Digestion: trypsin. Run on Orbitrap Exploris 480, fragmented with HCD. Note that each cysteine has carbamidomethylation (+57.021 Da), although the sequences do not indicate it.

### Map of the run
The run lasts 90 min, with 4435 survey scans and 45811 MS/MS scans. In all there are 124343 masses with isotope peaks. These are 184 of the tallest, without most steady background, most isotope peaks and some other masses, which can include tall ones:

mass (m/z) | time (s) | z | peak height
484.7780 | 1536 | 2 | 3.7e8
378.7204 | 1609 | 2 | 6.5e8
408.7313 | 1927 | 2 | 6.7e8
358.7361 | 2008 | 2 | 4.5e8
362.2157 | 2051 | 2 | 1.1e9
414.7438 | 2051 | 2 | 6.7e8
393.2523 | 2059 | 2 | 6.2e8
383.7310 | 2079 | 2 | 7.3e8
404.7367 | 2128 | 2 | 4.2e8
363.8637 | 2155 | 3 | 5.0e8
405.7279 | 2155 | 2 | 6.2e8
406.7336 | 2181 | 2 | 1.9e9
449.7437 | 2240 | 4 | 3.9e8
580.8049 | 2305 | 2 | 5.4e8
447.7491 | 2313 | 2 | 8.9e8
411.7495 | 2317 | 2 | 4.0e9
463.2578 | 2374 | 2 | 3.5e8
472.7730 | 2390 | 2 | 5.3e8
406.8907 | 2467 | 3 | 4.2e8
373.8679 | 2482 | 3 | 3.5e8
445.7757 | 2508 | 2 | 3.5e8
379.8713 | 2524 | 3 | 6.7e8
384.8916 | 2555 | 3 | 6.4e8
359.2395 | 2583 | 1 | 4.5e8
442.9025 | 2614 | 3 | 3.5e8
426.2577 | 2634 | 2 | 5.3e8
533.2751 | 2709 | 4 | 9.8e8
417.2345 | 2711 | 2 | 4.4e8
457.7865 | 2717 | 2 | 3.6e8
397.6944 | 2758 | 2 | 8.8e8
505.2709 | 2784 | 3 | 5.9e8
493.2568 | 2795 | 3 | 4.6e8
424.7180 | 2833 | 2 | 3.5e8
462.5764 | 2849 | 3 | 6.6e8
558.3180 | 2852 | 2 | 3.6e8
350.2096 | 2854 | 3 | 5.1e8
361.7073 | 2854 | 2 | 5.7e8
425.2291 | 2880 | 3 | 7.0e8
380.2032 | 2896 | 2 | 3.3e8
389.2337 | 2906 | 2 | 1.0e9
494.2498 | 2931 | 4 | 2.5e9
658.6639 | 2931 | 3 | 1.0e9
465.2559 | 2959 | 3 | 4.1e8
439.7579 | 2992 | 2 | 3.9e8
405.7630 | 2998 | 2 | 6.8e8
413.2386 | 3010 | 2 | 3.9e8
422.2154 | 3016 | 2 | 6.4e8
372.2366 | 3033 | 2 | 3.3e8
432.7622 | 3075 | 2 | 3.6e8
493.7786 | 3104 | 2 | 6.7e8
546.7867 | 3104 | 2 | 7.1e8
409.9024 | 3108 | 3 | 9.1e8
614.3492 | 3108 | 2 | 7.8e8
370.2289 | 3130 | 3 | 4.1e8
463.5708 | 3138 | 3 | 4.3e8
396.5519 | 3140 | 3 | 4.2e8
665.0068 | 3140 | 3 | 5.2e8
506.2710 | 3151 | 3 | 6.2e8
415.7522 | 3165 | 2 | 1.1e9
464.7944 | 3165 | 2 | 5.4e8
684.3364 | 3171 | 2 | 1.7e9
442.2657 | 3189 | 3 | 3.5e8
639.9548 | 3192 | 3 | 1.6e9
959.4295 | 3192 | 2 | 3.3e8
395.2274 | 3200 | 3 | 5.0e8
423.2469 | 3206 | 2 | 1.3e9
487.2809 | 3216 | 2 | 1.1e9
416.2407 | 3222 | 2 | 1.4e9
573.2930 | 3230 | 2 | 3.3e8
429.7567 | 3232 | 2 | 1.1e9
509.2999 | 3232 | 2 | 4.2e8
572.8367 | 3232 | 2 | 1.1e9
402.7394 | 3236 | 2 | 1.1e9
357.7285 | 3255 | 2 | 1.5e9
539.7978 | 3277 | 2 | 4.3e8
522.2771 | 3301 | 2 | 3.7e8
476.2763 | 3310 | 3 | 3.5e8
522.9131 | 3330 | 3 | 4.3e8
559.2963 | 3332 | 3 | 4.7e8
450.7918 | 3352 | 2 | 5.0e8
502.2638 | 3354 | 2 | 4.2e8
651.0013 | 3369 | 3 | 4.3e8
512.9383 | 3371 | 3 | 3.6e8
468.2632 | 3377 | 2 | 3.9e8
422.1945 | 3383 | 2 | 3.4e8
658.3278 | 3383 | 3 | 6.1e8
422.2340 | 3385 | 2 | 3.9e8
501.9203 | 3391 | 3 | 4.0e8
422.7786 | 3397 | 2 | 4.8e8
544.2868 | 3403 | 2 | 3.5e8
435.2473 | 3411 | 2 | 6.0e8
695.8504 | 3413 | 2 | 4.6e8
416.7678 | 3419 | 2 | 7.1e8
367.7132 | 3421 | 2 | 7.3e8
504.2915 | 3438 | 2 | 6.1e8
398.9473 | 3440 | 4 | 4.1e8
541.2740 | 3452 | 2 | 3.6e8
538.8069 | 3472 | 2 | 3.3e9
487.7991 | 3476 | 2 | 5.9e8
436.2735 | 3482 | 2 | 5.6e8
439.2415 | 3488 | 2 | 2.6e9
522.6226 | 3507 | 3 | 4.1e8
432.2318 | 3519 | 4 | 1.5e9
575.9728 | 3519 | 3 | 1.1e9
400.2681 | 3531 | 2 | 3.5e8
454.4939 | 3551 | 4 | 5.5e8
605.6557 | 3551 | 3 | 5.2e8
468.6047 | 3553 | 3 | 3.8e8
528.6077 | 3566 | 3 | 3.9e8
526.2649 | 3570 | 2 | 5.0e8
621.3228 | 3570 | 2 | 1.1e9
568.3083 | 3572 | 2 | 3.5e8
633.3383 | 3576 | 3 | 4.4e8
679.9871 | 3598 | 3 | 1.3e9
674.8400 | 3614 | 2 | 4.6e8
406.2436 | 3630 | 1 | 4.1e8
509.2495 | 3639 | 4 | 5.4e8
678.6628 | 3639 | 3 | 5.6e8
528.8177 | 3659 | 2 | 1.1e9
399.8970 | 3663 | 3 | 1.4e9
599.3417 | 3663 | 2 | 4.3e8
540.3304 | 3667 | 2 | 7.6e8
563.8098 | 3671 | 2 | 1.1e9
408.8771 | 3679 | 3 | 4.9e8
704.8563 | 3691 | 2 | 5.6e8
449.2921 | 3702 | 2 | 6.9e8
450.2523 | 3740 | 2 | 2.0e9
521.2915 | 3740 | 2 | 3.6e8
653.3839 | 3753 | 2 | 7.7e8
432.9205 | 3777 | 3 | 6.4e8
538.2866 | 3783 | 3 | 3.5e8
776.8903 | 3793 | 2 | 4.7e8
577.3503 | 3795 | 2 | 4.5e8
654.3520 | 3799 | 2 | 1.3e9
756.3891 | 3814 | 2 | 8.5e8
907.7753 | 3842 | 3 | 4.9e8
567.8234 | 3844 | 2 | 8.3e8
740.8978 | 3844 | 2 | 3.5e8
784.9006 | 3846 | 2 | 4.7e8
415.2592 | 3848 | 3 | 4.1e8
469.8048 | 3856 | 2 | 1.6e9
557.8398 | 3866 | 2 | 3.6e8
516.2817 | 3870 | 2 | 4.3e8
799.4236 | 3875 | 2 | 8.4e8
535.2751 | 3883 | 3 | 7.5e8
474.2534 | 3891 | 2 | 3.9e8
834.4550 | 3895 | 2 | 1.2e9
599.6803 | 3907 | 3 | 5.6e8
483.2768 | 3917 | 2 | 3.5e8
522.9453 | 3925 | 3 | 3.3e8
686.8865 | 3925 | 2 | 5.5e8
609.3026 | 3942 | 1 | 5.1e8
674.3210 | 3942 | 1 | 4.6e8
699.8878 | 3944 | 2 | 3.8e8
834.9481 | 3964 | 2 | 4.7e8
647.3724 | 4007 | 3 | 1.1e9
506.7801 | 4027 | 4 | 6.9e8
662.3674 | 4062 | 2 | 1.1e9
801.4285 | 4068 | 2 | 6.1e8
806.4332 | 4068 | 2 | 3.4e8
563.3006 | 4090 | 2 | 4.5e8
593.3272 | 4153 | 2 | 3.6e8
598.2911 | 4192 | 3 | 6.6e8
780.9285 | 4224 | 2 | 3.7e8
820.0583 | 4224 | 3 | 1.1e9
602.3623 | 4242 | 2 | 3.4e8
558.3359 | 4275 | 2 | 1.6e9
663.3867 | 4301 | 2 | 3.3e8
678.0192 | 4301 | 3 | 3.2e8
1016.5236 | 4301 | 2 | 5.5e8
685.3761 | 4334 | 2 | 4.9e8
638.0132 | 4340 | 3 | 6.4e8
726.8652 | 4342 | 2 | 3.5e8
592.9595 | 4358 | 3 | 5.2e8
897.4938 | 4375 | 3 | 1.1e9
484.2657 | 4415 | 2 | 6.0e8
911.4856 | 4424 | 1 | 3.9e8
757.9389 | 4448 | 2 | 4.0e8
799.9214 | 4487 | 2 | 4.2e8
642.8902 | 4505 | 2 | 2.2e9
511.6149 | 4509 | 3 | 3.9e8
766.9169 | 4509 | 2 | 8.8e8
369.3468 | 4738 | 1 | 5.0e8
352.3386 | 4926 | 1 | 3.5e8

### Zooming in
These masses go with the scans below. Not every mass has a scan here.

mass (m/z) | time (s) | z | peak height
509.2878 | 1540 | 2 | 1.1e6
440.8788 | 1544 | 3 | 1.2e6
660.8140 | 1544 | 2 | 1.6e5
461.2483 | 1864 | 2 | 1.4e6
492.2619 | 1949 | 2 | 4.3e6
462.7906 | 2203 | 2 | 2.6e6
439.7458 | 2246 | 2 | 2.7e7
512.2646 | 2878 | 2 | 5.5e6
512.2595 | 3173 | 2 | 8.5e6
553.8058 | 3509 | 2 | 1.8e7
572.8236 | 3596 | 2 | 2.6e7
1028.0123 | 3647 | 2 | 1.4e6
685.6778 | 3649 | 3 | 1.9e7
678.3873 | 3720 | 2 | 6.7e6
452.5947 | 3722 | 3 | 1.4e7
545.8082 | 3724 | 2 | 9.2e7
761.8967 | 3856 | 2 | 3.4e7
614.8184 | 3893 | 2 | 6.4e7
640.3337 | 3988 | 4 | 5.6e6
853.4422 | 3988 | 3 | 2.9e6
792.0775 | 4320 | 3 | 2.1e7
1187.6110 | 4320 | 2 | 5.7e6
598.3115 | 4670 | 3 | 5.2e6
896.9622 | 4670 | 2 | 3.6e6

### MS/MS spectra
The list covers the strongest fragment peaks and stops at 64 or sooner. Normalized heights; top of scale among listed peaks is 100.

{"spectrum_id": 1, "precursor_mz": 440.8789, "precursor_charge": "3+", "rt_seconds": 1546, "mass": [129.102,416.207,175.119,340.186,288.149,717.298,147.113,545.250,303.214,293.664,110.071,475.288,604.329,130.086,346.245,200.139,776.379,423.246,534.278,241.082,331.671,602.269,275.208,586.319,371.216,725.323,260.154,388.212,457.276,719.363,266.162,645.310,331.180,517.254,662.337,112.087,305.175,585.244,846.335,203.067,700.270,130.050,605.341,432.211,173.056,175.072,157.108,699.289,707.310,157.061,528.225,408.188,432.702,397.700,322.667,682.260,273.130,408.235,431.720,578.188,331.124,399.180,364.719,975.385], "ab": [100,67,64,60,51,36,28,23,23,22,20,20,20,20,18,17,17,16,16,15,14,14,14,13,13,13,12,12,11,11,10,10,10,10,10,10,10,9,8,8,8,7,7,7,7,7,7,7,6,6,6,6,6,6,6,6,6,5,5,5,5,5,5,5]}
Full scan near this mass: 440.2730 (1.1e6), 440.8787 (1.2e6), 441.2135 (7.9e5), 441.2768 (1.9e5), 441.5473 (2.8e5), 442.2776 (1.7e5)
Matched peaks:
| m/z | ion |
|---|---|
| 112.09 | R-NH3 immonium |
| 129.10 | y1-H2O+ |
| 130.09 | y1-NH3+ |
| 147.11 | y1+ |
| 173.06 | int. GD |
| 200.14 | int. AK |
| 260.15 | a2+ |
| 273.13 | b4++ |
| 275.21 | y2+ |
| 288.15 | b2+ |
| 293.66 | y5-H2O++ |
| 346.25 | y3+ |
| 388.21 | a3+ |
| 399.18 | b3-NH3+ |
| 416.21 | b3+ |
| 457.28 | y4-H2O+ |
| 475.29 | y4+ |
| 517.25 | a4+ |
| 528.23 | b4-NH3+ |
| 545.25 | b4+ |
| 585.24 | b5-NH3+ |
| 586.32 | y5-H2O+ |
| 602.27 | b5+ |
| 604.33 | y5+ |
| 699.29 | b6-H2O+ |
| 700.27 | b6-NH3+ |
| 717.30 | b6+ |
| 719.36 | y6+ |
| 776.38 | y7+ |
| 846.34 | b7+ |
| 975.39 | b8+ |
Likeliest peptide: RMQEGDEEAKK (prob. 0.99)

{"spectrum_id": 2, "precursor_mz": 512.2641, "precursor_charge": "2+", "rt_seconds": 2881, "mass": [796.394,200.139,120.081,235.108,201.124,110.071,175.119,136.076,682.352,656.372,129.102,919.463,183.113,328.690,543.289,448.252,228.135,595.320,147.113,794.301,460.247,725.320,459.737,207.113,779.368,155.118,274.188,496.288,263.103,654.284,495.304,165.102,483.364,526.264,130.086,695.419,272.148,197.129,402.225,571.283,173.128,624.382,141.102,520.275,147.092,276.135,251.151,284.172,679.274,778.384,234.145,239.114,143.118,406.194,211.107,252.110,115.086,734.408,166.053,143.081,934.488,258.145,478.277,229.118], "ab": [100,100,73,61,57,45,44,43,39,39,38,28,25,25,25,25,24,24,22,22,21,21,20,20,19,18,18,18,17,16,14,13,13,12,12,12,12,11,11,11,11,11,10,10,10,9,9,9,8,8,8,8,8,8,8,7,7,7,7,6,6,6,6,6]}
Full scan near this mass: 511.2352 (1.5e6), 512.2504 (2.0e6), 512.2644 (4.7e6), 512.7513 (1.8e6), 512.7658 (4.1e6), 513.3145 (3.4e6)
Matched peaks:
| m/z | ion |
|---|---|
| 120.08 | F immonium |
| 175.12 | y1+ |
| 200.14 | a2+ |
| 211.11 | b2-NH3+ |
| 228.14 | b2+ |
| 274.19 | y2+ |
| 448.25 | y4+ |
| 595.32 | y5+ |
| 682.35 | y6+ |
| 778.38 | y7-H2O+ |
| 779.37 | y7-NH3+ |
| 796.39 | y7+ |
Likeliest peptide: NLNSFSSVR (prob. 0.99)

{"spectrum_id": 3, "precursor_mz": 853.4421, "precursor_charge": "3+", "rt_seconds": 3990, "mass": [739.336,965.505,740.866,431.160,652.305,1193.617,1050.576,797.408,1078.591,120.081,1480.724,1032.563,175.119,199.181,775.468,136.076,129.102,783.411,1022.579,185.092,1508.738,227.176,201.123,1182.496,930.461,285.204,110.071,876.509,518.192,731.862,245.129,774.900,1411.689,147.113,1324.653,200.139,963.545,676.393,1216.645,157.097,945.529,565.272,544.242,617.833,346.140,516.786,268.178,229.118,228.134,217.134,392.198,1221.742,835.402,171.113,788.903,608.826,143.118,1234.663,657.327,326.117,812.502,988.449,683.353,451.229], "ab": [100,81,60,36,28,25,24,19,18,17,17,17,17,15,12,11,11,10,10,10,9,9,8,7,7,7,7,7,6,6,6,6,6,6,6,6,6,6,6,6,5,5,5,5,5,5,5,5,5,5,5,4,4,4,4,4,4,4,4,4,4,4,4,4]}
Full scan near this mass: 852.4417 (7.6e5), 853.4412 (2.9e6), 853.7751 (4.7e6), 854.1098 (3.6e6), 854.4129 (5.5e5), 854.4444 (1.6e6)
Matched peaks:
| m/z | ion |
|---|---|
| 120.08 | F immonium |
| 157.10 | int. SP-CO |
| 175.12 | y1+ |
| 185.09 | int. SP |
| 199.18 | int. IL-CO |
| 201.12 | int. VT |
| 217.13 | int. PF-CO |
| 227.18 | int. IL |
| 229.12 | int. DI |
| 245.13 | int. PF |
| 268.18 | b2-NH3+ |
| 285.20 | b2+ |
| 392.20 | int. PFF |
| 431.16 | int. PSMD |
| 451.23 | y3+ |
| 516.79 | b9-H2O++ |
| 544.24 | int. PSMDI |
| 565.27 | y4+ |
| 608.83 | b11-H2O++ |
| 617.83 | b11++ |
| 652.31 | y5+ |
| 657.33 | int. PSMDIL |
| 676.39 | b5+ |
| 683.35 | b12++ |
| 731.86 | b13-H2O++ |
| 739.34 | y6+ |
| 740.87 | b13++ |
| 775.47 | b6+ |
| 797.41 | b14++ |
| 835.40 | y7-NH3+ |
| 876.51 | b7+ |
| 945.53 | b8-H2O+ |
| 963.55 | b8+ |
| 965.51 | y8+ |
| 1022.58 | a9+ |
| 1032.56 | b9-H2O+ |
| 1050.58 | b9+ |
| 1078.59 | y9+ |
| 1193.62 | y10+ |
| 1216.65 | b11-H2O+ |
| 1234.66 | b11+ |
| 1324.65 | y11+ |
| 1411.69 | y12+ |
| 1480.72 | b13+ |
| 1508.74 | y13+ |
Likeliest peptide: KRPFFVTSSPSMDILISSNFER (prob. 0.99)

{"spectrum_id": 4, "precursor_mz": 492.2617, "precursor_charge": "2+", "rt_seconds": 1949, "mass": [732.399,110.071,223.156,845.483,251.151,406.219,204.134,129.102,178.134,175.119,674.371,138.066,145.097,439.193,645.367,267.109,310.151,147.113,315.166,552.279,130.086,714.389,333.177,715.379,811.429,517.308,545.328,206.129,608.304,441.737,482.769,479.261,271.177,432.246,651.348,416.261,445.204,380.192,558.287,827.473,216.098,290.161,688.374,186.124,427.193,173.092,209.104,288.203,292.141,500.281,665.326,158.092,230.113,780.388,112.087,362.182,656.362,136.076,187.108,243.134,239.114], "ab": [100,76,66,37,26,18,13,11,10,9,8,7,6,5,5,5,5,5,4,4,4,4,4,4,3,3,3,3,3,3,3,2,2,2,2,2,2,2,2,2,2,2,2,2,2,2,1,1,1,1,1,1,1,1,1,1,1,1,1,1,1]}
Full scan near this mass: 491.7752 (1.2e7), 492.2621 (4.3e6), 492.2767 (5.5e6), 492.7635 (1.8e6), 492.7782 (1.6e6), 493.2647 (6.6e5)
Matched peaks:
| m/z | ion |
|---|---|
| 110.07 | H immonium |
| 129.10 | y1-H2O+ |
| 130.09 | y1-NH3+ |
| 145.10 | a2+ |
| 147.11 | y1+ |
| 173.09 | b2+ |
| 186.12 | y2-H2O+ |
| 187.11 | y2-NH3+ |
| 204.13 | y2+ |
| 292.14 | b3-H2O+ |
| 310.15 | b3+ |
| 315.17 | y3-H2O+ |
| 333.18 | y3+ |
| 362.18 | int. HEL-H2O |
| 380.19 | int. HEL |
| 406.22 | y7++ |
| 432.25 | y4+ |
| 439.19 | b4+ |
| 441.74 | y8++ |
| 479.26 | int. HELV |
| 545.33 | y5+ |
| 552.28 | b5+ |
| 651.35 | b6+ |
| 656.36 | y6-H2O+ |
| 674.37 | y6+ |
| 780.39 | b7+ |
| 811.43 | y7+ |
Likeliest peptide: TAHELVEGK (prob. 0.99)

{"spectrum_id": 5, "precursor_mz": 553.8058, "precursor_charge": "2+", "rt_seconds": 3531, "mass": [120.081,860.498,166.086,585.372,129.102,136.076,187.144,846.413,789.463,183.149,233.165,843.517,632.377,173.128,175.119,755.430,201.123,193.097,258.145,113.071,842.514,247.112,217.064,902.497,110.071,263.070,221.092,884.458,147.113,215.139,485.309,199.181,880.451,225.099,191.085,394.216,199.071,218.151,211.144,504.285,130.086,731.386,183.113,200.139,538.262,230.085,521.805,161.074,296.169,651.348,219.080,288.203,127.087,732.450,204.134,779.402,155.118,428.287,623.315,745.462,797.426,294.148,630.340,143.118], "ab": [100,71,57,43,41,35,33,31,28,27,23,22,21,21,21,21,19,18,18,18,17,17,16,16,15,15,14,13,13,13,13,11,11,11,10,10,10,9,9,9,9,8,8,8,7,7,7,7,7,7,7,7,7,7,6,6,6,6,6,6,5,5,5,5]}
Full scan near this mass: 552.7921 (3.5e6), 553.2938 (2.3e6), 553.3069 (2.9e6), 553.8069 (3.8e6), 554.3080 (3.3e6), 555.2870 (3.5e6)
Matched peaks:
| m/z | ion |
|---|---|
| 120.08 | F immonium |
| 175.12 | y1+ |
| 183.11 | b2-CH4SO+ |
| 247.11 | b2+ |
| 288.20 | y2+ |
| 521.81 | p-CH4SO++ |
| 585.37 | y5+ |
| 789.46 | y7+ |
| 860.50 | y8+ |
Likeliest peptide: VM(ox)AGFPVTIR (prob. 0.99)
Probable second peptide in the scan: M(ox)DPIFGPIAK, charge 2, m/z 552.79; its peaks: y1+ 147.11, y2+ 218.15, b2+ 263.07, y4+ 428.29, y5+ 485.31, y6+ 632.38, y7+ 745.46, y8+ 842.51

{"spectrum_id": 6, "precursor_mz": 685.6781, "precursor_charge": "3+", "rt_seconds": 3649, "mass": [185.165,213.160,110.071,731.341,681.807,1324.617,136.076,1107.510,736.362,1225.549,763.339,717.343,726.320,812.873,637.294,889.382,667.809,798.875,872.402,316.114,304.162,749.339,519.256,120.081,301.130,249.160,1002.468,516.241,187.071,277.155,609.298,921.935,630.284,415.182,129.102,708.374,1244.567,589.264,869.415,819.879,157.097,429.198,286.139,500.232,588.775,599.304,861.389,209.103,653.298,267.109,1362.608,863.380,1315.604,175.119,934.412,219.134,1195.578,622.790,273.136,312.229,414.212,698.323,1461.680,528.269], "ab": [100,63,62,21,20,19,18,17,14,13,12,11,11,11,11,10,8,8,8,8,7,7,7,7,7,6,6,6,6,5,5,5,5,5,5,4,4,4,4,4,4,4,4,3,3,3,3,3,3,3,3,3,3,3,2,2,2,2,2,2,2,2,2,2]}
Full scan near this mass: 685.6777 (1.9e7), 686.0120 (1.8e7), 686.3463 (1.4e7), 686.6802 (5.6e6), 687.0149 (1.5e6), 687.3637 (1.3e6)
Matched peaks:
| m/z | ion |
|---|---|
| 110.07 | H immonium |
| 120.08 | F immonium |
| 129.10 | int. VG-CO |
| 136.08 | Y immonium |
| 157.10 | int. VG |
| 185.17 | a2+ |
| 187.07 | int. GE |
| 209.10 | int. AH |
| 213.16 | b2+ |
| 219.13 | y2+ |
| 249.16 | int. YI-CO |
| 267.11 | int. EH |
| 273.14 | int. HY-CO |
| 277.16 | int. YI |
| 286.14 | int. VGE |
| 301.13 | int. HY |
| 312.23 | b3+ |
| 316.11 | int. GEE |
| 414.21 | int. HYI |
| 415.18 | int. VGEE |
| 429.20 | int. GEEI |
| 519.26 | y4+ |
| 589.26 | int. PNTFE |
| 622.79 | y10++ |
| 630.28 | y5-H2O+ |
| 726.32 | int. PNTFEH |
| 872.40 | y15++ |
| 921.94 | y16++ |
| 1107.51 | y9+ |
| 1244.57 | y10+ |
| 1315.60 | y11+ |
Likeliest peptide: VLVGEEIAHPNTFEHYIS (prob. 0.90)

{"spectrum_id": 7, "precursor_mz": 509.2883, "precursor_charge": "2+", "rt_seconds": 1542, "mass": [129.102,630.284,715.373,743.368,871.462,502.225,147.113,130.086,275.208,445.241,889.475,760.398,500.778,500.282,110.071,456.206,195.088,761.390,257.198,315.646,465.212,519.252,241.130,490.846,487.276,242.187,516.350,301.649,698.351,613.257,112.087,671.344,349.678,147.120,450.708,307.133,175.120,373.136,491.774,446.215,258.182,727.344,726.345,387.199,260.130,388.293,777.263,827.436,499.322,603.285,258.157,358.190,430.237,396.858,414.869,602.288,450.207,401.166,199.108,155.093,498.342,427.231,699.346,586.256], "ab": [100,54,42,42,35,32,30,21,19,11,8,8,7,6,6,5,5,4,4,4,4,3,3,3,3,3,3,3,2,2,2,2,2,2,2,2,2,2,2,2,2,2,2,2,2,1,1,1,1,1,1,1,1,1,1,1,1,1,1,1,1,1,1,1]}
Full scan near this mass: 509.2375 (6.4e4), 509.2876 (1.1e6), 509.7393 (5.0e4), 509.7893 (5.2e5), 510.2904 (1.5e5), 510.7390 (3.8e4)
Matched peaks:
| m/z | ion |
|---|---|
| 112.09 | R-NH3 immonium |
| 129.10 | y1-H2O+ |
| 130.09 | y1-NH3+ |
| 147.11 | y1+ |
| 241.13 | b2-NH3+ |
| 242.19 | int. IK |
| 257.20 | y2-H2O+ |
| 258.16 | b2+ |
| 258.18 | y2-NH3+ |
| 275.21 | y2+ |
| 307.13 | b5-NH3++ |
| 315.65 | b5++ |
| 373.14 | int. EDQ |
| 387.20 | b3+ |
| 388.29 | y3+ |
| 427.23 | b7-H2O++ |
| 498.34 | y4-H2O+ |
| 499.32 | y4-NH3+ |
| 500.28 | p-H2O++ |
| 500.78 | p-NH3++ |
| 502.23 | b4+ |
| 516.35 | y4+ |
| 602.29 | a5+ |
| 613.26 | b5-NH3+ |
| 630.28 | b5+ |
| 715.37 | a6+ |
| 726.35 | b6-NH3+ |
| 743.37 | b6+ |
| 871.46 | b7+ |
Likeliest peptide: TREDQIKK (prob. 0.99)

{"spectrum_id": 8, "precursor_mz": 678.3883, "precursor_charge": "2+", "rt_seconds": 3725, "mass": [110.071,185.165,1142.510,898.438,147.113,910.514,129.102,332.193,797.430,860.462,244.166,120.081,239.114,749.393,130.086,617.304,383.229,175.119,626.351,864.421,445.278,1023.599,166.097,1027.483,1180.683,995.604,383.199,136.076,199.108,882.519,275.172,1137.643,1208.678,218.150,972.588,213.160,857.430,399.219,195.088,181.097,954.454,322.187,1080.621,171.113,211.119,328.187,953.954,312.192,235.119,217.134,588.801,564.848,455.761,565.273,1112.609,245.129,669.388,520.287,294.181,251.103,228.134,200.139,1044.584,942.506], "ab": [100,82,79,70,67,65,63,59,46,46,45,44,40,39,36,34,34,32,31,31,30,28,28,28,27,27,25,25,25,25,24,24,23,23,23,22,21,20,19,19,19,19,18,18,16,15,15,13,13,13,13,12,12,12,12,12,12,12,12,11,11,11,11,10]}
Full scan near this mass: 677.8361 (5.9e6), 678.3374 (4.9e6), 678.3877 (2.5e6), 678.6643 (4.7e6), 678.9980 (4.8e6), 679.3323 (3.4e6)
Matched peaks:
| m/z | ion |
|---|---|
| 110.07 | H immonium |
| 129.10 | y1-H2O+ |
| 130.09 | y1-NH3+ |
| 147.11 | y1+ |
| 171.11 | a2+ |
| 181.10 | b2-H2O+ |
| 199.11 | b2+ |
| 244.17 | y2+ |
| 294.18 | b3-H2O+ |
| 312.19 | b3+ |
| 383.23 | b4+ |
| 617.30 | int. PHPLGD |
| 626.35 | y6+ |
| 669.39 | p-H2O++ |
| 860.46 | y8+ |
| 1044.58 | y10+ |
| 1112.61 | b11+ |
Likeliest peptide: PTIAIPHPLGDPK (prob. 0.99)

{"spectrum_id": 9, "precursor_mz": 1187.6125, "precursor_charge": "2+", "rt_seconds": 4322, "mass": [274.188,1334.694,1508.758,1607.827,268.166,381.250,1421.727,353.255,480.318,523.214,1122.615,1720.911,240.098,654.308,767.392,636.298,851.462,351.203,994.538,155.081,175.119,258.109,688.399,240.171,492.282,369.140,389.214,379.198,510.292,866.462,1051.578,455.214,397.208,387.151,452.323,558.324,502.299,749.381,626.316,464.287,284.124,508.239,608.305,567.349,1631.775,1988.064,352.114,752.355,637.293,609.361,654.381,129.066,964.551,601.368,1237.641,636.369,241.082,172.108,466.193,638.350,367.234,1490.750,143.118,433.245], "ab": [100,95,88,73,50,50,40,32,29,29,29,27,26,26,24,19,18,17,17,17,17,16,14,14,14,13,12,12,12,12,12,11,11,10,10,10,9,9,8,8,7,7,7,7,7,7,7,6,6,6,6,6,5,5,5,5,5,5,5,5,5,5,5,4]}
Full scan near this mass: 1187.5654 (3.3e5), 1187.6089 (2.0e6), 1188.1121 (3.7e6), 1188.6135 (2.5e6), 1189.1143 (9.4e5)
Matched peaks:
| m/z | ion |
|---|---|
| 155.08 | int. PG |
| 175.12 | y1+ |
| 240.10 | b2-H2O+ |
| 241.08 | b2-NH3+ |
| 258.11 | b2+ |
| 268.17 | int. PGL |
| 274.19 | y2+ |
| 284.12 | int. EPG |
| 369.14 | b3-H2O+ |
| 381.25 | int. PGLI |
| 387.15 | b3+ |
| 389.21 | y3+ |
| 397.21 | int. EPGL |
| 466.19 | b4-H2O+ |
| 480.32 | int. PGLIV |
| 502.30 | y4+ |
| 523.21 | b5-H2O+ |
| 567.35 | int. PGLIVS |
| 601.37 | y5+ |
| 626.32 | a6+ |
| 636.30 | b6-H2O+ |
| 654.31 | b6+ |
| 688.40 | y6+ |
| 749.38 | b7-H2O+ |
| 767.39 | b7+ |
| 851.46 | y7+ |
| 866.46 | b8+ |
| 964.55 | y8+ |
| 994.54 | y19++ |
| 1051.58 | y9+ |
| 1122.62 | y10+ |
| 1237.64 | y11+ |
| 1334.69 | y12+ |
| 1421.73 | y13+ |
| 1490.75 | y14-H2O+ |
| 1508.76 | y14+ |
| 1607.83 | y15+ |
| 1720.91 | y16+ |
| 1988.06 | y19+ |
Likeliest peptide: EQEPGLIVSSPDASIYSVIDVR (prob. 0.99)

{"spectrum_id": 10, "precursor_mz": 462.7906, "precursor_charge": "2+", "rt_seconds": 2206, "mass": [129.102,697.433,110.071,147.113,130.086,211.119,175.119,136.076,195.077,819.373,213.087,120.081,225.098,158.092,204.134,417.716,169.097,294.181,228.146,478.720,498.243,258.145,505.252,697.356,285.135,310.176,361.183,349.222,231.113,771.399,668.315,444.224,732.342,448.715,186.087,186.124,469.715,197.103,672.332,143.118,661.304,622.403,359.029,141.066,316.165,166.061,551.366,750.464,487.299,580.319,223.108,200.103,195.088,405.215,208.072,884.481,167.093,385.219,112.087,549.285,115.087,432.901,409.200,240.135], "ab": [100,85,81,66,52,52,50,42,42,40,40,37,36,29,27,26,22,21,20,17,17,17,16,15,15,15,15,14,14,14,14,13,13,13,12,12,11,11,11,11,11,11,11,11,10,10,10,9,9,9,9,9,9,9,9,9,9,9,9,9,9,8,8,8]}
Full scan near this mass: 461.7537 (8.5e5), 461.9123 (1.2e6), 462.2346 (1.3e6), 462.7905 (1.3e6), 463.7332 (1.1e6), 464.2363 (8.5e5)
Matched peaks:
| m/z | ion |
|---|---|
| 112.09 | R-NH3 immonium |
| 158.09 | y1-NH3+ |
| 175.12 | y1+ |
| 211.12 | b2-NH3+ |
| 228.15 | b2+ |
| 349.22 | y6++ |
| 487.30 | y4+ |
| 551.37 | b5+ |
| 622.40 | b6+ |
| 697.43 | y6+ |
| 750.46 | b7+ |
Likeliest peptide: ARPLIAQR (prob. 0.95)

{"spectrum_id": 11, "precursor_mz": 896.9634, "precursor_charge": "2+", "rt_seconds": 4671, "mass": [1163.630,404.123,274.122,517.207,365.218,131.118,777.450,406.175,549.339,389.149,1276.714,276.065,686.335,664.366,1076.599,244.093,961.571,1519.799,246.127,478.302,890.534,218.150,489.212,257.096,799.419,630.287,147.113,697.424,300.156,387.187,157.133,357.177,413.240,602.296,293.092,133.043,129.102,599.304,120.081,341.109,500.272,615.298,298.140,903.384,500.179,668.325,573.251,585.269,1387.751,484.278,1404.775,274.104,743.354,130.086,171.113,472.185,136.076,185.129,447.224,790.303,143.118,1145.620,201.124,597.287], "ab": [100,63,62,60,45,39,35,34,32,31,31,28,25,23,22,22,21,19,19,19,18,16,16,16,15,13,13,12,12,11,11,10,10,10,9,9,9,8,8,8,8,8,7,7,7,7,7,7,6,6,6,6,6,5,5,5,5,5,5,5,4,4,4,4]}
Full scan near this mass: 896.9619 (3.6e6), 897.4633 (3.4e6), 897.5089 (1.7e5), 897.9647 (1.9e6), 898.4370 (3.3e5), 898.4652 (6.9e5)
Matched peaks:
| m/z | ion |
|---|---|
| 120.08 | F immonium |
| 129.10 | y1-H2O+ |
| 130.09 | y1-NH3+ |
| 133.04 | C(cam) immonium |
| 147.11 | y1+ |
| 157.13 | int. AI-CO |
| 185.13 | int. AI |
| 201.12 | y2-NH3+ |
| 218.15 | y2+ |
| 244.09 | int. DQ |
| 246.13 | a2+ |
| 274.10 | int. SDA |
| 274.12 | b2+ |
| 276.07 | int. CD |
| 300.16 | int. DAI |
| 357.18 | int. DQI |
| 365.22 | y3+ |
| 387.19 | int. ISDA |
| 389.15 | b3+ |
| 404.12 | int. CDQ |
| 413.24 | int. DAIL |
| 447.22 | int. DAIF |
| 478.30 | y4+ |
| 489.21 | a4+ |
| 500.18 | b4-NH3+ |
| 517.21 | b4+ |
| 549.34 | y5+ |
| 602.30 | a5+ |
| 630.29 | b5+ |
| 664.37 | y6+ |
| 777.45 | y7+ |
| 890.53 | y8+ |
| 903.38 | b8+ |
| 961.57 | y9+ |
| 1076.60 | y10+ |
| 1145.62 | y11-H2O+ |
| 1163.63 | y11+ |
| 1276.71 | y12+ |
| 1387.75 | y13-NH3+ |
| 1404.78 | y13+ |
| 1519.80 | y14+ |
Likeliest peptide: ICDQISDAILDAIFAK (prob. 0.99)

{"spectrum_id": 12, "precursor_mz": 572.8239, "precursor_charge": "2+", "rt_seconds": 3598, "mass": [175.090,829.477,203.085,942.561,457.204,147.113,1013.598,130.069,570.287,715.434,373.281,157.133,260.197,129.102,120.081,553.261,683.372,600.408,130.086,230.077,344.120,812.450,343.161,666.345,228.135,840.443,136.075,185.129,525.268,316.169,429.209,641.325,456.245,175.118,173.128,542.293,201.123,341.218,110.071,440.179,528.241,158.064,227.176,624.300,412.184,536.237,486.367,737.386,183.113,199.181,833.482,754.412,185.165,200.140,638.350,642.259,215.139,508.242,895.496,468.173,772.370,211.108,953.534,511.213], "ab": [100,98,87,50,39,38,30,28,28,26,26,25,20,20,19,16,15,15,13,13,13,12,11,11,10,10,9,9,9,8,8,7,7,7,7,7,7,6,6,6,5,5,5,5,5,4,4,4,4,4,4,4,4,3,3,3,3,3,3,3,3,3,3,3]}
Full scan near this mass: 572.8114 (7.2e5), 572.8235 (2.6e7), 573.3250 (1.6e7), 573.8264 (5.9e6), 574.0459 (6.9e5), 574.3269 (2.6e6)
Matched peaks:
| m/z | ion |
|---|---|
| 129.10 | y1-H2O+ |
| 130.09 | y1-NH3+ |
| 147.11 | y1+ |
| 157.13 | int. AI-CO |
| 175.09 | a2+ |
| 185.13 | int. AI |
| 199.18 | int. IL-CO |
| 200.14 | int. IN-CO |
| 203.09 | b2+ |
| 227.18 | int. IL |
| 228.14 | int. IN |
| 230.08 | int. ND |
| 260.20 | y2+ |
| 316.17 | b3+ |
| 341.22 | int. NIL |
| 343.16 | int. IND |
| 344.12 | int. NDN |
| 373.28 | y3+ |
| 456.25 | int. DNIL |
| 457.20 | int. INDN |
| 486.37 | y4+ |
| 600.41 | y5+ |
| 642.26 | b6-NH3+ |
| 715.43 | y6+ |
| 772.37 | b7+ |
| 812.45 | y7-NH3+ |
| 829.48 | y7+ |
| 942.56 | y8+ |
| 1013.60 | y9+ |
Likeliest peptide: MAINDNILIK (prob. 0.99)

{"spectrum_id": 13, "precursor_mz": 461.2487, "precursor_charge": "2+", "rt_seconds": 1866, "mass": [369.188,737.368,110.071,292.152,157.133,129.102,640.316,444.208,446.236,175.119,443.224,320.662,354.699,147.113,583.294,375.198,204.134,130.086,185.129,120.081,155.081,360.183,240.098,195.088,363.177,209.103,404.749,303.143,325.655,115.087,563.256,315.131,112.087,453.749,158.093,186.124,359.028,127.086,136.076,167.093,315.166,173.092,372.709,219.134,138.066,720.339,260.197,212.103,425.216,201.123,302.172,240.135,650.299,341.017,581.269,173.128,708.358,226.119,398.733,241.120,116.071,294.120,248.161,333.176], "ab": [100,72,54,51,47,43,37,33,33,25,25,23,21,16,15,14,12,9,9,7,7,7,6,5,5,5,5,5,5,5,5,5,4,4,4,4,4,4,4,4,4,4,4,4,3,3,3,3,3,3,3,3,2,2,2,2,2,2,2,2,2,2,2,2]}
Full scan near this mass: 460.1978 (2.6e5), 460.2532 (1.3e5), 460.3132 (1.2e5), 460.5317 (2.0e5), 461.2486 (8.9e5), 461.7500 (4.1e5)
Matched peaks:
| m/z | ion |
|---|---|
| 110.07 | H immonium |
| 112.09 | R-NH3 immonium |
| 127.09 | int. PG-CO |
| 155.08 | int. PG |
| 157.13 | a2+ |
| 158.09 | y1-NH3+ |
| 167.09 | int. GH-CO |
| 175.12 | y1+ |
| 185.13 | b2+ |
| 195.09 | int. GH |
| 209.10 | int. HA |
| 292.15 | y5++ |
| 320.66 | y6++ |
| 360.18 | y7-H2O++ |
| 363.18 | int. PGHA |
| 369.19 | y7++ |
| 375.20 | y3+ |
| 446.24 | y4+ |
| 563.26 | int. PGHAAE |
| 583.29 | y5+ |
| 640.32 | y6+ |
| 720.34 | y7-NH3+ |
| 737.37 | y7+ |
Likeliest peptide: ALPGHAAER (prob. 0.99)

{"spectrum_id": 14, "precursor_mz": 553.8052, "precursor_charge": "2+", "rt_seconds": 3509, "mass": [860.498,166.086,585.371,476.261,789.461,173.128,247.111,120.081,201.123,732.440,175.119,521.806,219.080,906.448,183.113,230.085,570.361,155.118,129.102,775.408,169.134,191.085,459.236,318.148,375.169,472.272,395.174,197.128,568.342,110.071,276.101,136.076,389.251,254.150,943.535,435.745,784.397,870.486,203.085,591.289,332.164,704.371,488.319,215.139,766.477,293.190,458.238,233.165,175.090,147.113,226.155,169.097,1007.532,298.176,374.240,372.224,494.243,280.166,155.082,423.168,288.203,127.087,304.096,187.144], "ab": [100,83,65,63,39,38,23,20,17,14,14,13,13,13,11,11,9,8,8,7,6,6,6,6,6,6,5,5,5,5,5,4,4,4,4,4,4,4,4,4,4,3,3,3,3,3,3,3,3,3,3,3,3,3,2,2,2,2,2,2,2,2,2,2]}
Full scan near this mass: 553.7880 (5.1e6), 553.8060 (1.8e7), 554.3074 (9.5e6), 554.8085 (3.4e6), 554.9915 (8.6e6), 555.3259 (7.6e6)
The same precursor as scan 5 and at about the same time. Shared peaks include that scan's b2+, y1+, y2+, y5+, y7+ and y8+.
Matched peaks:
| m/z | ion |
|---|---|
| 120.08 | F immonium |
| 169.13 | int. PV-CO |
| 173.13 | int. VT-CO |
| 175.12 | y1+ |
| 183.11 | b2-CH4SO+ |
| 187.14 | int. TI-CO |
| 191.09 | int. M(ox)A-CO |
| 197.13 | int. PV |
| 201.12 | int. VT |
| 215.14 | int. TI |
| 219.08 | int. M(ox)A |
| 247.11 | b2+ |
| 254.15 | b3-CH4SO+ |
| 276.10 | int. M(ox)AG |
| 280.17 | int. PVT-H2O |
| 288.20 | y2+ |
| 293.19 | y5++ |
| 298.18 | int. PVT |
| 318.15 | b3+ |
| 372.22 | y3-NH3+ |
| 375.17 | b4+ |
| 389.25 | y3+ |
| 423.17 | int. M(ox)AGF |
| 458.24 | b5-CH4SO+ |
| 488.32 | y4+ |
| 521.81 | p-CH4SO++ |
| 568.34 | y5-NH3+ |
| 585.37 | y5+ |
| 732.44 | y6+ |
| 789.46 | y7+ |
| 860.50 | y8+ |
| 943.54 | y9-CH4SO+ |
| 1007.53 | y9+ |
Likeliest peptide: VM(ox)AGFPVTIR (prob. 0.99)

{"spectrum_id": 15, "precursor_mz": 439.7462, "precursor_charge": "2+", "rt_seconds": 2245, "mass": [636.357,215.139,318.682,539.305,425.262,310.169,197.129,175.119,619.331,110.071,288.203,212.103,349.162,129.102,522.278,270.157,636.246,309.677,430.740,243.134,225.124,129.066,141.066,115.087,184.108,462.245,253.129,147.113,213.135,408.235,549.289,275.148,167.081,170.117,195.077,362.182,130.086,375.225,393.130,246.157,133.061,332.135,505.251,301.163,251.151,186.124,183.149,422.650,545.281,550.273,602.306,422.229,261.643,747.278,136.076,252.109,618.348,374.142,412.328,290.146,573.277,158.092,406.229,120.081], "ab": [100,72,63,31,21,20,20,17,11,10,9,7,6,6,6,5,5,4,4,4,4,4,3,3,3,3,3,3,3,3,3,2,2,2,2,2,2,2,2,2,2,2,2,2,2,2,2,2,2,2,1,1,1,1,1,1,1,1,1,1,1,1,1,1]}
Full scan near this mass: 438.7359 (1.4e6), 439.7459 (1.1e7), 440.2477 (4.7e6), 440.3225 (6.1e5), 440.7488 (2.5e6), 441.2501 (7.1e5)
Matched peaks:
| m/z | ion |
|---|---|
| 110.07 | H immonium |
| 158.09 | y1-NH3+ |
| 175.12 | y1+ |
| 184.11 | int. PN-CO |
| 212.10 | int. PN |
| 215.14 | a2+ |
| 225.12 | b2-H2O+ |
| 243.13 | b2+ |
| 251.15 | int. HI |
| 252.11 | int. NH |
| 261.64 | y4-NH3++ |
| 270.16 | y4++ |
| 288.20 | y2+ |
| 310.17 | y5-NH3++ |
| 318.68 | y5++ |
| 349.16 | int. PNH |
| 375.23 | y6++ |
| 408.24 | y3-NH3+ |
| 425.26 | y3+ |
| 430.74 | p-H2O++ |
| 462.25 | int. LPNH |
| 522.28 | y4-NH3+ |
| 539.31 | y4+ |
| 573.28 | b5-H2O+ |
| 619.33 | y5-NH3+ |
| 636.36 | y5+ |
Likeliest peptide: ELPNHIR (prob. 0.99)

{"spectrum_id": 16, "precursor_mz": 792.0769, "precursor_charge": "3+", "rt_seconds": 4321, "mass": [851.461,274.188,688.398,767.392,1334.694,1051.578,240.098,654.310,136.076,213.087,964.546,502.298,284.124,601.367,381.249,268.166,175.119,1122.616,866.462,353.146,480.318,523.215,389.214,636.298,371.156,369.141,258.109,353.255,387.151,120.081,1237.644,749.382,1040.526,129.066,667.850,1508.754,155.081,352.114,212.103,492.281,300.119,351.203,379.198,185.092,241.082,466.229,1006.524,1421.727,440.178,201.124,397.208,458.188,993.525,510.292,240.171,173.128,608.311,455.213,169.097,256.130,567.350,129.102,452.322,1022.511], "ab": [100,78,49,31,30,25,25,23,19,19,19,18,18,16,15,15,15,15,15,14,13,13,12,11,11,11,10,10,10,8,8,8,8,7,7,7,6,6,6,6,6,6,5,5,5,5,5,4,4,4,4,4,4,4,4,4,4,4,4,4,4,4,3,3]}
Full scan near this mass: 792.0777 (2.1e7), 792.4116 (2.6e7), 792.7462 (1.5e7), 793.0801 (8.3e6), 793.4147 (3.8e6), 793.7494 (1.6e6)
The same neutral mass as scan 9, at another charge and at about the same time. The peaks in common include scan 9's y7+, y8+, y9+, y10+, y11+, y12+, y13+ and y14+.
Matched peaks:
| m/z | ion |
|---|---|
| 136.08 | Y immonium |
| 155.08 | int. PG |
| 173.13 | int. SI-CO |
| 175.12 | y1+ |
| 185.09 | int. SP |
| 201.12 | int. SI |
| 213.09 | int. PD |
| 240.10 | b2-H2O+ |
| 241.08 | b2-NH3+ |
| 258.11 | b2+ |
| 268.17 | int. PGL |
| 274.19 | y2+ |
| 284.12 | int. EPG |
| 300.12 | int. SPD |
| 369.14 | b3-H2O+ |
| 371.16 | int. SPDA |
| 381.25 | int. PGLI |
| 387.15 | b3+ |
| 389.21 | y3+ |
| 397.21 | int. EPGL |
| 480.32 | int. PGLIV |
| 502.30 | y4+ |
| 523.22 | b5-H2O+ |
| 567.35 | int. PGLIVS |
| 601.37 | y5+ |
| 636.30 | b6-H2O+ |
| 654.31 | b6+ |
| 667.85 | y12++ |
| 688.40 | y6+ |
| 749.38 | b7-H2O+ |
| 767.39 | b7+ |
| 851.46 | y7+ |
| 866.46 | b8+ |
| 964.55 | y8+ |
| 1022.51 | b10-H2O+ |
| 1040.53 | b10+ |
| 1051.58 | y9+ |
| 1122.62 | y10+ |
| 1237.64 | y11+ |
| 1334.69 | y12+ |
| 1421.73 | y13+ |
| 1508.75 | y14+ |
Likeliest peptide: EQEPGLIVSSPDASIYSVIDVR (prob. 0.99)

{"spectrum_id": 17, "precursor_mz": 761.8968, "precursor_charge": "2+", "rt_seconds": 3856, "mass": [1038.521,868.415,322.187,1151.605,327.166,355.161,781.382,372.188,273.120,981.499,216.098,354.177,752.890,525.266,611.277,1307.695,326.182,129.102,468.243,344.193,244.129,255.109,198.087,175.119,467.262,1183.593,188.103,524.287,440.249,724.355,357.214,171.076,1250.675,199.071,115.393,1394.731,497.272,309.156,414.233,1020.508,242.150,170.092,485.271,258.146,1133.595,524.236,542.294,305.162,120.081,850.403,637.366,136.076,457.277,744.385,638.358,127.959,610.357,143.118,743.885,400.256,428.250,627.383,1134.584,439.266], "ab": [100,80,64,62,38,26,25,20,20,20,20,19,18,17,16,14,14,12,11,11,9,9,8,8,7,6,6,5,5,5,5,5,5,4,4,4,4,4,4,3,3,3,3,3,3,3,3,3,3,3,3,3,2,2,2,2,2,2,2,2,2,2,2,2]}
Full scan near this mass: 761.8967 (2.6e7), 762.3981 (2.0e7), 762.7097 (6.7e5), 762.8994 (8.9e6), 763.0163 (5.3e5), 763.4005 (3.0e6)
Matched peaks:
| m/z | ion |
|---|---|
| 120.08 | F immonium |
| 175.12 | y1+ |
| 188.10 | a2+ |
| 198.09 | b2-H2O+ |
| 199.07 | b2-NH3+ |
| 216.10 | b2+ |
| 244.13 | int. SGV |
| 255.11 | b3-H2O+ |
| 258.15 | int. GIS |
| 273.12 | b3+ |
| 305.16 | y2-NH3+ |
| 322.19 | y2+ |
| 344.19 | a4+ |
| 354.18 | b4-H2O+ |
| 355.16 | b4-NH3+ |
| 357.21 | int. SGVL |
| 372.19 | b4+ |
| 457.28 | a5+ |
| 467.26 | b5-H2O+ |
| 468.24 | b5-NH3+ |
| 485.27 | b5+ |
| 524.29 | b6-H2O+ |
| 525.27 | b6-NH3+ |
| 542.29 | b6+ |
| 611.28 | y5+ |
| 637.37 | b7-H2O+ |
| 724.36 | y6+ |
| 752.89 | p-H2O++ |
| 781.38 | y7+ |
| 850.40 | y8-H2O+ |
| 868.42 | y8+ |
| 981.50 | y9+ |
| 1020.51 | y10-H2O+ |
| 1038.52 | y10+ |
| 1133.60 | y11-H2O+ |
| 1134.58 | y11-NH3+ |
| 1151.61 | y11+ |
| 1183.59 | b13-H2O+ |
| 1250.68 | y12+ |
| 1307.70 | y13+ |
| 1394.73 | y14+ |
Likeliest peptide: QSGVLGISGISSDFR (prob. 0.99)

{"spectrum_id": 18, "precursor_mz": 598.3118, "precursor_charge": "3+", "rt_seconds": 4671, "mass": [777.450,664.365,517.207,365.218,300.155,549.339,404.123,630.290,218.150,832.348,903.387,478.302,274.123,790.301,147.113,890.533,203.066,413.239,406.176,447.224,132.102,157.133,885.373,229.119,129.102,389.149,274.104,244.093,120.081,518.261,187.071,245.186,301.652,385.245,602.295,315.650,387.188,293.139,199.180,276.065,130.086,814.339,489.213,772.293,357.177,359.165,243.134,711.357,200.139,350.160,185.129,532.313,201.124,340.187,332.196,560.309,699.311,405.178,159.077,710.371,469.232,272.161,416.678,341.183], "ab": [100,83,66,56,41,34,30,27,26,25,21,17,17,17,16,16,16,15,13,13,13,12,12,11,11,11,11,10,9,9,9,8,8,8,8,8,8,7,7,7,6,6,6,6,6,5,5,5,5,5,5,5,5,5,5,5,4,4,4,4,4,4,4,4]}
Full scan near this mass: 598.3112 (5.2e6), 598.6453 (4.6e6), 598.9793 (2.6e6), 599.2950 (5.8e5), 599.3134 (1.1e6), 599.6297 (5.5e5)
Same neutral mass as scan 11, in a different charge state and at about the same time. Recurring here: that scan's y1+, y2+, y3+, y4+, y5+, y6+, y7+ and y8+.
Matched peaks:
| m/z | ion |
|---|---|
| 120.08 | F immonium |
| 129.10 | y1-H2O+ |
| 130.09 | y1-NH3+ |
| 147.11 | y1+ |
| 157.13 | int. AI-CO |
| 159.08 | int. DA-CO |
| 185.13 | int. AI |
| 187.07 | int. DA |
| 200.14 | y2-H2O+ |
| 201.12 | y2-NH3+ |
| 203.07 | int. SD |
| 218.15 | y2+ |
| 229.12 | int. LD |
| 244.09 | int. DQ |
| 274.10 | int. SDA |
| 274.12 | b2+ |
| 276.07 | int. CD |
| 300.16 | int. DAI |
| 332.20 | int. AIF |
| 357.18 | int. DQI |
| 365.22 | y3+ |
| 387.19 | int. ISDA |
| 389.15 | b3+ |
| 404.12 | int. CDQ |
| 413.24 | int. DAIL |
| 447.22 | int. DAIF |
| 478.30 | y4+ |
| 489.21 | a4+ |
| 517.21 | b4+ |
| 532.31 | y5-NH3+ |
| 549.34 | y5+ |
| 602.30 | a5+ |
| 630.29 | b5+ |
| 664.37 | y6+ |
| 699.31 | b6-H2O+ |
| 777.45 | y7+ |
| 814.34 | b7-H2O+ |
| 832.35 | b7+ |
| 885.37 | b8-H2O+ |
| 890.53 | y8+ |
| 903.39 | b8+ |
Likeliest peptide: ICDQISDAILDAIFAK (prob. 0.99)

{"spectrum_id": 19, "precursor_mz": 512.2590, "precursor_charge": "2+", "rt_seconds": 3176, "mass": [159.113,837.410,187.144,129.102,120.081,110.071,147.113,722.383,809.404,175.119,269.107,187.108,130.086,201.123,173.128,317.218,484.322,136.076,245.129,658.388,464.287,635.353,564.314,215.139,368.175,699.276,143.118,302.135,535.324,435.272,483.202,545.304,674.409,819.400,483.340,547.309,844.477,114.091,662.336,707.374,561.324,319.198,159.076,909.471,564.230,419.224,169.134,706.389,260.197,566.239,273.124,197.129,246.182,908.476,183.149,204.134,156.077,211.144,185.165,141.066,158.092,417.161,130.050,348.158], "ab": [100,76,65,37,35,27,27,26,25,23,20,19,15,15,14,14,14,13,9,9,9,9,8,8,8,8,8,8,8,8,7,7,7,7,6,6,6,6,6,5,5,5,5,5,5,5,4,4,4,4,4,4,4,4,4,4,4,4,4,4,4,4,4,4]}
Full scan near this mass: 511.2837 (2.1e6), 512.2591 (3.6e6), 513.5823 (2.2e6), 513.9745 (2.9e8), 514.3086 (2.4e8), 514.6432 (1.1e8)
Matched peaks:
| m/z | ion |
|---|---|
| 120.08 | F immonium |
| 158.09 | y1-NH3+ |
| 159.11 | a2+ |
| 175.12 | y1+ |
| 187.11 | b2+ |
| 302.14 | b3+ |
| 348.16 | int. AEF |
| 435.27 | y3+ |
| 564.31 | y4+ |
| 635.35 | y5+ |
| 722.38 | y6+ |
| 819.40 | y7-H2O+ |
| 837.41 | y7+ |
Likeliest peptide: SVDSAEFLR (prob. 0.99)

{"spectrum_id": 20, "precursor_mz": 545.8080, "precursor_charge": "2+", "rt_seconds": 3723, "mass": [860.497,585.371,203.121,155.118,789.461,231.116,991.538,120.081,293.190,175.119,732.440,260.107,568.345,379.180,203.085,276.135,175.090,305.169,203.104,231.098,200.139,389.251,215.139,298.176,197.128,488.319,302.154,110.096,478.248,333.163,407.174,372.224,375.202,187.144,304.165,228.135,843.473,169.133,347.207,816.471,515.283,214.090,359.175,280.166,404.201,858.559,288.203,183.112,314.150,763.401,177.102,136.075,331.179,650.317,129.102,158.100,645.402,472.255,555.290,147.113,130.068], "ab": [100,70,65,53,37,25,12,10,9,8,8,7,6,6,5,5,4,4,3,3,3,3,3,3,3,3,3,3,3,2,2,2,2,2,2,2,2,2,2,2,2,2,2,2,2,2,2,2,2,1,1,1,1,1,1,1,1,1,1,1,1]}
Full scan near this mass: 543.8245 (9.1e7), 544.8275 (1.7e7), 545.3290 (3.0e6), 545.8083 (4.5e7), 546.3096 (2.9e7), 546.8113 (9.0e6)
Relative to scan 14, this peptide measures about 15.99 Da lighter. Recurring here: scan 14's y2+, y3+, y4+, y5+, y5++, y6+, y7+ and y8+. Shifted by that mass: that scan's b2+ to 231.12, b3+ to 302.15, b4+ to 359.18, y9+ to 991.54.
Matched peaks:
| m/z | ion |
|---|---|
| 120.08 | F immonium |
| 169.13 | int. PV-CO |
| 175.09 | int. MA-CO |
| 175.12 | y1+ |
| 187.14 | int. TI-CO |
| 197.13 | int. PV |
| 203.09 | int. MA |
| 203.12 | a2+ |
| 215.14 | int. TI |
| 231.12 | b2+ |
| 260.11 | int. MAG |
| 276.14 | int. AGF |
| 280.17 | int. PVT-H2O |
| 288.20 | y2+ |
| 293.19 | y5++ |
| 298.18 | int. PVT |
| 302.15 | b3+ |
| 331.18 | a4+ |
| 359.18 | b4+ |
| 372.22 | y3-NH3+ |
| 389.25 | y3+ |
| 407.17 | int. MAGF |
| 488.32 | y4+ |
| 568.35 | y5-NH3+ |
| 585.37 | y5+ |
| 732.44 | y6+ |
| 789.46 | y7+ |
| 843.47 | y8-NH3+ |
| 860.50 | y8+ |
| 991.54 | y9+ |
Likeliest peptide: VMAGFPVTIR (prob. 0.99)

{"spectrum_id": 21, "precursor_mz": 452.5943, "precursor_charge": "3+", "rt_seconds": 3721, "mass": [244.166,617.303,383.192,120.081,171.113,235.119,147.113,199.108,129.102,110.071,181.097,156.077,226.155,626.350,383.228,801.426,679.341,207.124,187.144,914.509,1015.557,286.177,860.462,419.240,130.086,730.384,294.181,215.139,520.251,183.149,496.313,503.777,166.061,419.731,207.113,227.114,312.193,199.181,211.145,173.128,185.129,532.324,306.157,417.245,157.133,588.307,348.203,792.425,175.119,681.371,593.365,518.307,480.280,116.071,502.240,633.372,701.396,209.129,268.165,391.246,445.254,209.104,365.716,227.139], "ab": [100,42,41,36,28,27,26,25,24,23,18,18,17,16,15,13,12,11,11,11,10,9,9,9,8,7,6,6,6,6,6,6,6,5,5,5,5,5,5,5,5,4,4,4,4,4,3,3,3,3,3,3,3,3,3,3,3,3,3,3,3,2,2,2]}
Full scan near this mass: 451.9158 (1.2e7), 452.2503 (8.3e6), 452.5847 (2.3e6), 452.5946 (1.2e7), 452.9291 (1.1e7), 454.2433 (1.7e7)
The same neutral mass as scan 8, at another charge and at about the same time. Shared peaks include scan 8's b2+, b3+, b4+, y1+, y2+, y6+ and y8+.
Matched peaks:
| m/z | ion |
|---|---|
| 110.07 | H immonium |
| 129.10 | y1-H2O+ |
| 130.09 | y1-NH3+ |
| 147.11 | y1+ |
| 157.13 | int. IA-CO |
| 171.11 | a2+ |
| 181.10 | b2-H2O+ |
| 183.15 | int. IP-CO |
| 185.13 | int. IA |
| 187.14 | int. TI-CO |
| 199.11 | b2+ |
| 207.12 | int. PH-CO |
| 211.15 | int. IP |
| 215.14 | int. TI |
| 226.16 | y2-H2O+ |
| 227.14 | y2-NH3+ |
| 235.12 | int. PH |
| 244.17 | y2+ |
| 268.17 | int. PLG |
| 286.18 | int. TIA |
| 294.18 | b3-H2O+ |
| 312.19 | b3+ |
| 348.20 | int. IPH |
| 365.72 | b7++ |
| 383.19 | int. PLGD |
| 383.23 | b4+ |
| 419.24 | int. AIPH |
| 445.25 | int. IPHP |
| 496.31 | b5+ |
| 593.37 | b6+ |
| 617.30 | int. PHPLGD |
| 626.35 | y6+ |
| 860.46 | y8+ |
Likeliest peptide: PTIAIPHPLGDPK (prob. 0.99)

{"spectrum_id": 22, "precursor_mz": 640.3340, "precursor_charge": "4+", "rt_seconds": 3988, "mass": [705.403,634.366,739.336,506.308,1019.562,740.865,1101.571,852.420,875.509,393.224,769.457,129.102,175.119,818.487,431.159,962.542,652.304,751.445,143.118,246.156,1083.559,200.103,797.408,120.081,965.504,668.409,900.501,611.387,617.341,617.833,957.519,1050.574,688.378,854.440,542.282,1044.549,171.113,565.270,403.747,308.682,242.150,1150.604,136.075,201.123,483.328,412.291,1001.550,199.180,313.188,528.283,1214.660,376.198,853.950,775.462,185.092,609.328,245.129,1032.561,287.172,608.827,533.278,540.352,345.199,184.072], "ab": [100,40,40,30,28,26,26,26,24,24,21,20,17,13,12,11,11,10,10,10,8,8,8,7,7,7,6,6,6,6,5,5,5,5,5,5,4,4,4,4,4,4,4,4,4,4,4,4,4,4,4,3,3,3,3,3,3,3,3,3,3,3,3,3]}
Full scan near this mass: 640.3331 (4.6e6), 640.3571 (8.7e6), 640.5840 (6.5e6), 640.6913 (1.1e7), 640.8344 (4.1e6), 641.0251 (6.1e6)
The same neutral mass as scan 3, at another charge and at about the same time. The peaks in common include scan 3's b11++, b13++, b14++, y1+, y4+, y5+, y6+ and y8+.
Matched peaks:
| m/z | ion |
|---|---|
| 120.08 | F immonium |
| 175.12 | y1+ |
| 431.16 | int. PSMD |
| 565.27 | y4+ |
| 608.83 | b11-H2O++ |
| 609.33 | b11-H2O++ isotope |
| 617.83 | b11++ |
| 652.30 | y5+ |
| 739.34 | y6+ |
| 740.87 | b13++ |
| 775.46 | b6+ |
| 797.41 | b14++ |
| 852.42 | y7+ |
| 853.95 | b15++ |
| 965.50 | y8+ |
| 1032.56 | b9-H2O+ |
| 1050.57 | b9+ |
Likeliest peptide: KRPFFVTSSPSMDILISSNFER (prob. 0.90)
Probable second peptide in the scan: KIGIAGAGTMGSGIAQIFAR, charge 3, m/z 640.36; its peaks: y2+ 246.16, y3+ 393.22, b4+ 412.29, b5+ 483.33, y4+ 506.31, b6+ 540.35, b7+ 611.39, y5+ 634.37, b8+ 668.41, y6+ 705.40, b9+ 769.46, y7+ 818.49, y8+ 875.51, b10+ 900.50, b11+ 957.52, y9+ 962.54, y10+ 1019.56, b12+ 1044.55, b13+ 1101.57, y11+ 1150.60, b14+ 1214.66

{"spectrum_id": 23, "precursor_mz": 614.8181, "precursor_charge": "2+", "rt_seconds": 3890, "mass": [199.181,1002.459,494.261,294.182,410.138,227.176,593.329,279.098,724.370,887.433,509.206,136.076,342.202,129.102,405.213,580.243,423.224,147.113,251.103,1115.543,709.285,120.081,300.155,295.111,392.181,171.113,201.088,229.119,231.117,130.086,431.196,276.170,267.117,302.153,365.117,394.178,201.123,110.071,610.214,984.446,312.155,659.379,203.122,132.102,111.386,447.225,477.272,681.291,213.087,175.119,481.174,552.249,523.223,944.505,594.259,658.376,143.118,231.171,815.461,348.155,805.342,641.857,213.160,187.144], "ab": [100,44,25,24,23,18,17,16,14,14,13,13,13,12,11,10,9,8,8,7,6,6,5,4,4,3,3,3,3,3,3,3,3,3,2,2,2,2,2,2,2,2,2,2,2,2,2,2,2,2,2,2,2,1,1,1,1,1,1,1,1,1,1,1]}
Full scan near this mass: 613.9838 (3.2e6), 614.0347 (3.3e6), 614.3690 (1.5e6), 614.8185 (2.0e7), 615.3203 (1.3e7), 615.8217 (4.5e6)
Matched peaks:
| m/z | ion |
|---|---|
| 120.08 | F immonium |
| 129.10 | y1-H2O+ |
| 130.09 | y1-NH3+ |
| 136.08 | Y immonium |
| 143.12 | int. VA-CO |
| 147.11 | y1+ |
| 171.11 | int. VA |
| 199.18 | a2+ |
| 201.09 | int. AE |
| 201.12 | int. ID-CO |
| 203.12 | int. MV-CO |
| 227.18 | b2+ |
| 229.12 | int. ID |
| 231.12 | int. MV |
| 251.10 | int. DY-CO |
| 267.12 | int. YM-CO |
| 276.17 | y2-H2O+ |
| 279.10 | int. DY |
| 294.18 | y2+ |
| 295.11 | int. YM |
| 300.16 | int. VAE |
| 302.15 | int. MVA |
| 342.20 | b3+ |
| 348.16 | int. AEF |
| 392.18 | int. IDY |
| 394.18 | int. YMV |
| 405.21 | y3-H2O+ |
| 410.14 | int. DYM |
| 423.22 | y3+ |
| 431.20 | int. MVAE |
| 447.23 | int. VAEF |
| 494.26 | y4+ |
| 509.21 | int. DYMV |
| 523.22 | int. IDYM |
| 593.33 | y5+ |
| 724.37 | y6+ |
| 887.43 | y7+ |
| 984.45 | y8-H2O+ |
| 1002.46 | y8+ |
| 1115.54 | y9+ |
Likeliest peptide: LIDYMVAEFK (prob. 0.99)

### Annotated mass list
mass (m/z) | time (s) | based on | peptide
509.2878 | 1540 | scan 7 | TREDQIKK
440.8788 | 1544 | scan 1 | RMQEGDEEAKK
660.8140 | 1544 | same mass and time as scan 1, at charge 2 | RMQEGDEEAKK
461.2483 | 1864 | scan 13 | ALPGHAAER
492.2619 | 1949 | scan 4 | TAHELVEGK
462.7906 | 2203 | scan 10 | ARPLIAQR
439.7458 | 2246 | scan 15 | ELPNHIR
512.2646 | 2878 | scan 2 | NLNSFSSVR
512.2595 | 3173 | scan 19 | SVDSAEFLR
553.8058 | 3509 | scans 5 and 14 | VM(ox)AGFPVTIR
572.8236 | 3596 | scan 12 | MAINDNILIK
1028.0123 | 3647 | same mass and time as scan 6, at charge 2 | VLVGEEIAHPNTFEHYIS
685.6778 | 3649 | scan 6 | VLVGEEIAHPNTFEHYIS
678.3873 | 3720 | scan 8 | PTIAIPHPLGDPK
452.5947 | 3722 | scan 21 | PTIAIPHPLGDPK
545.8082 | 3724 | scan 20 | VMAGFPVTIR
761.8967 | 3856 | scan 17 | QSGVLGISGISSDFR
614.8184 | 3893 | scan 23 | LIDYMVAEFK
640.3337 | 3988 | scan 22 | KRPFFVTSSPSMDILISSNFER
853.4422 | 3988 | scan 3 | KRPFFVTSSPSMDILISSNFER
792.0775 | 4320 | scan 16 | EQEPGLIVSSPDASIYSVIDVR
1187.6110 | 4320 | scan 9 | EQEPGLIVSSPDASIYSVIDVR
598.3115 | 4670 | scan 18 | ICDQISDAILDAIFAK
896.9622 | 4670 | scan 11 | ICDQISDAILDAIFAK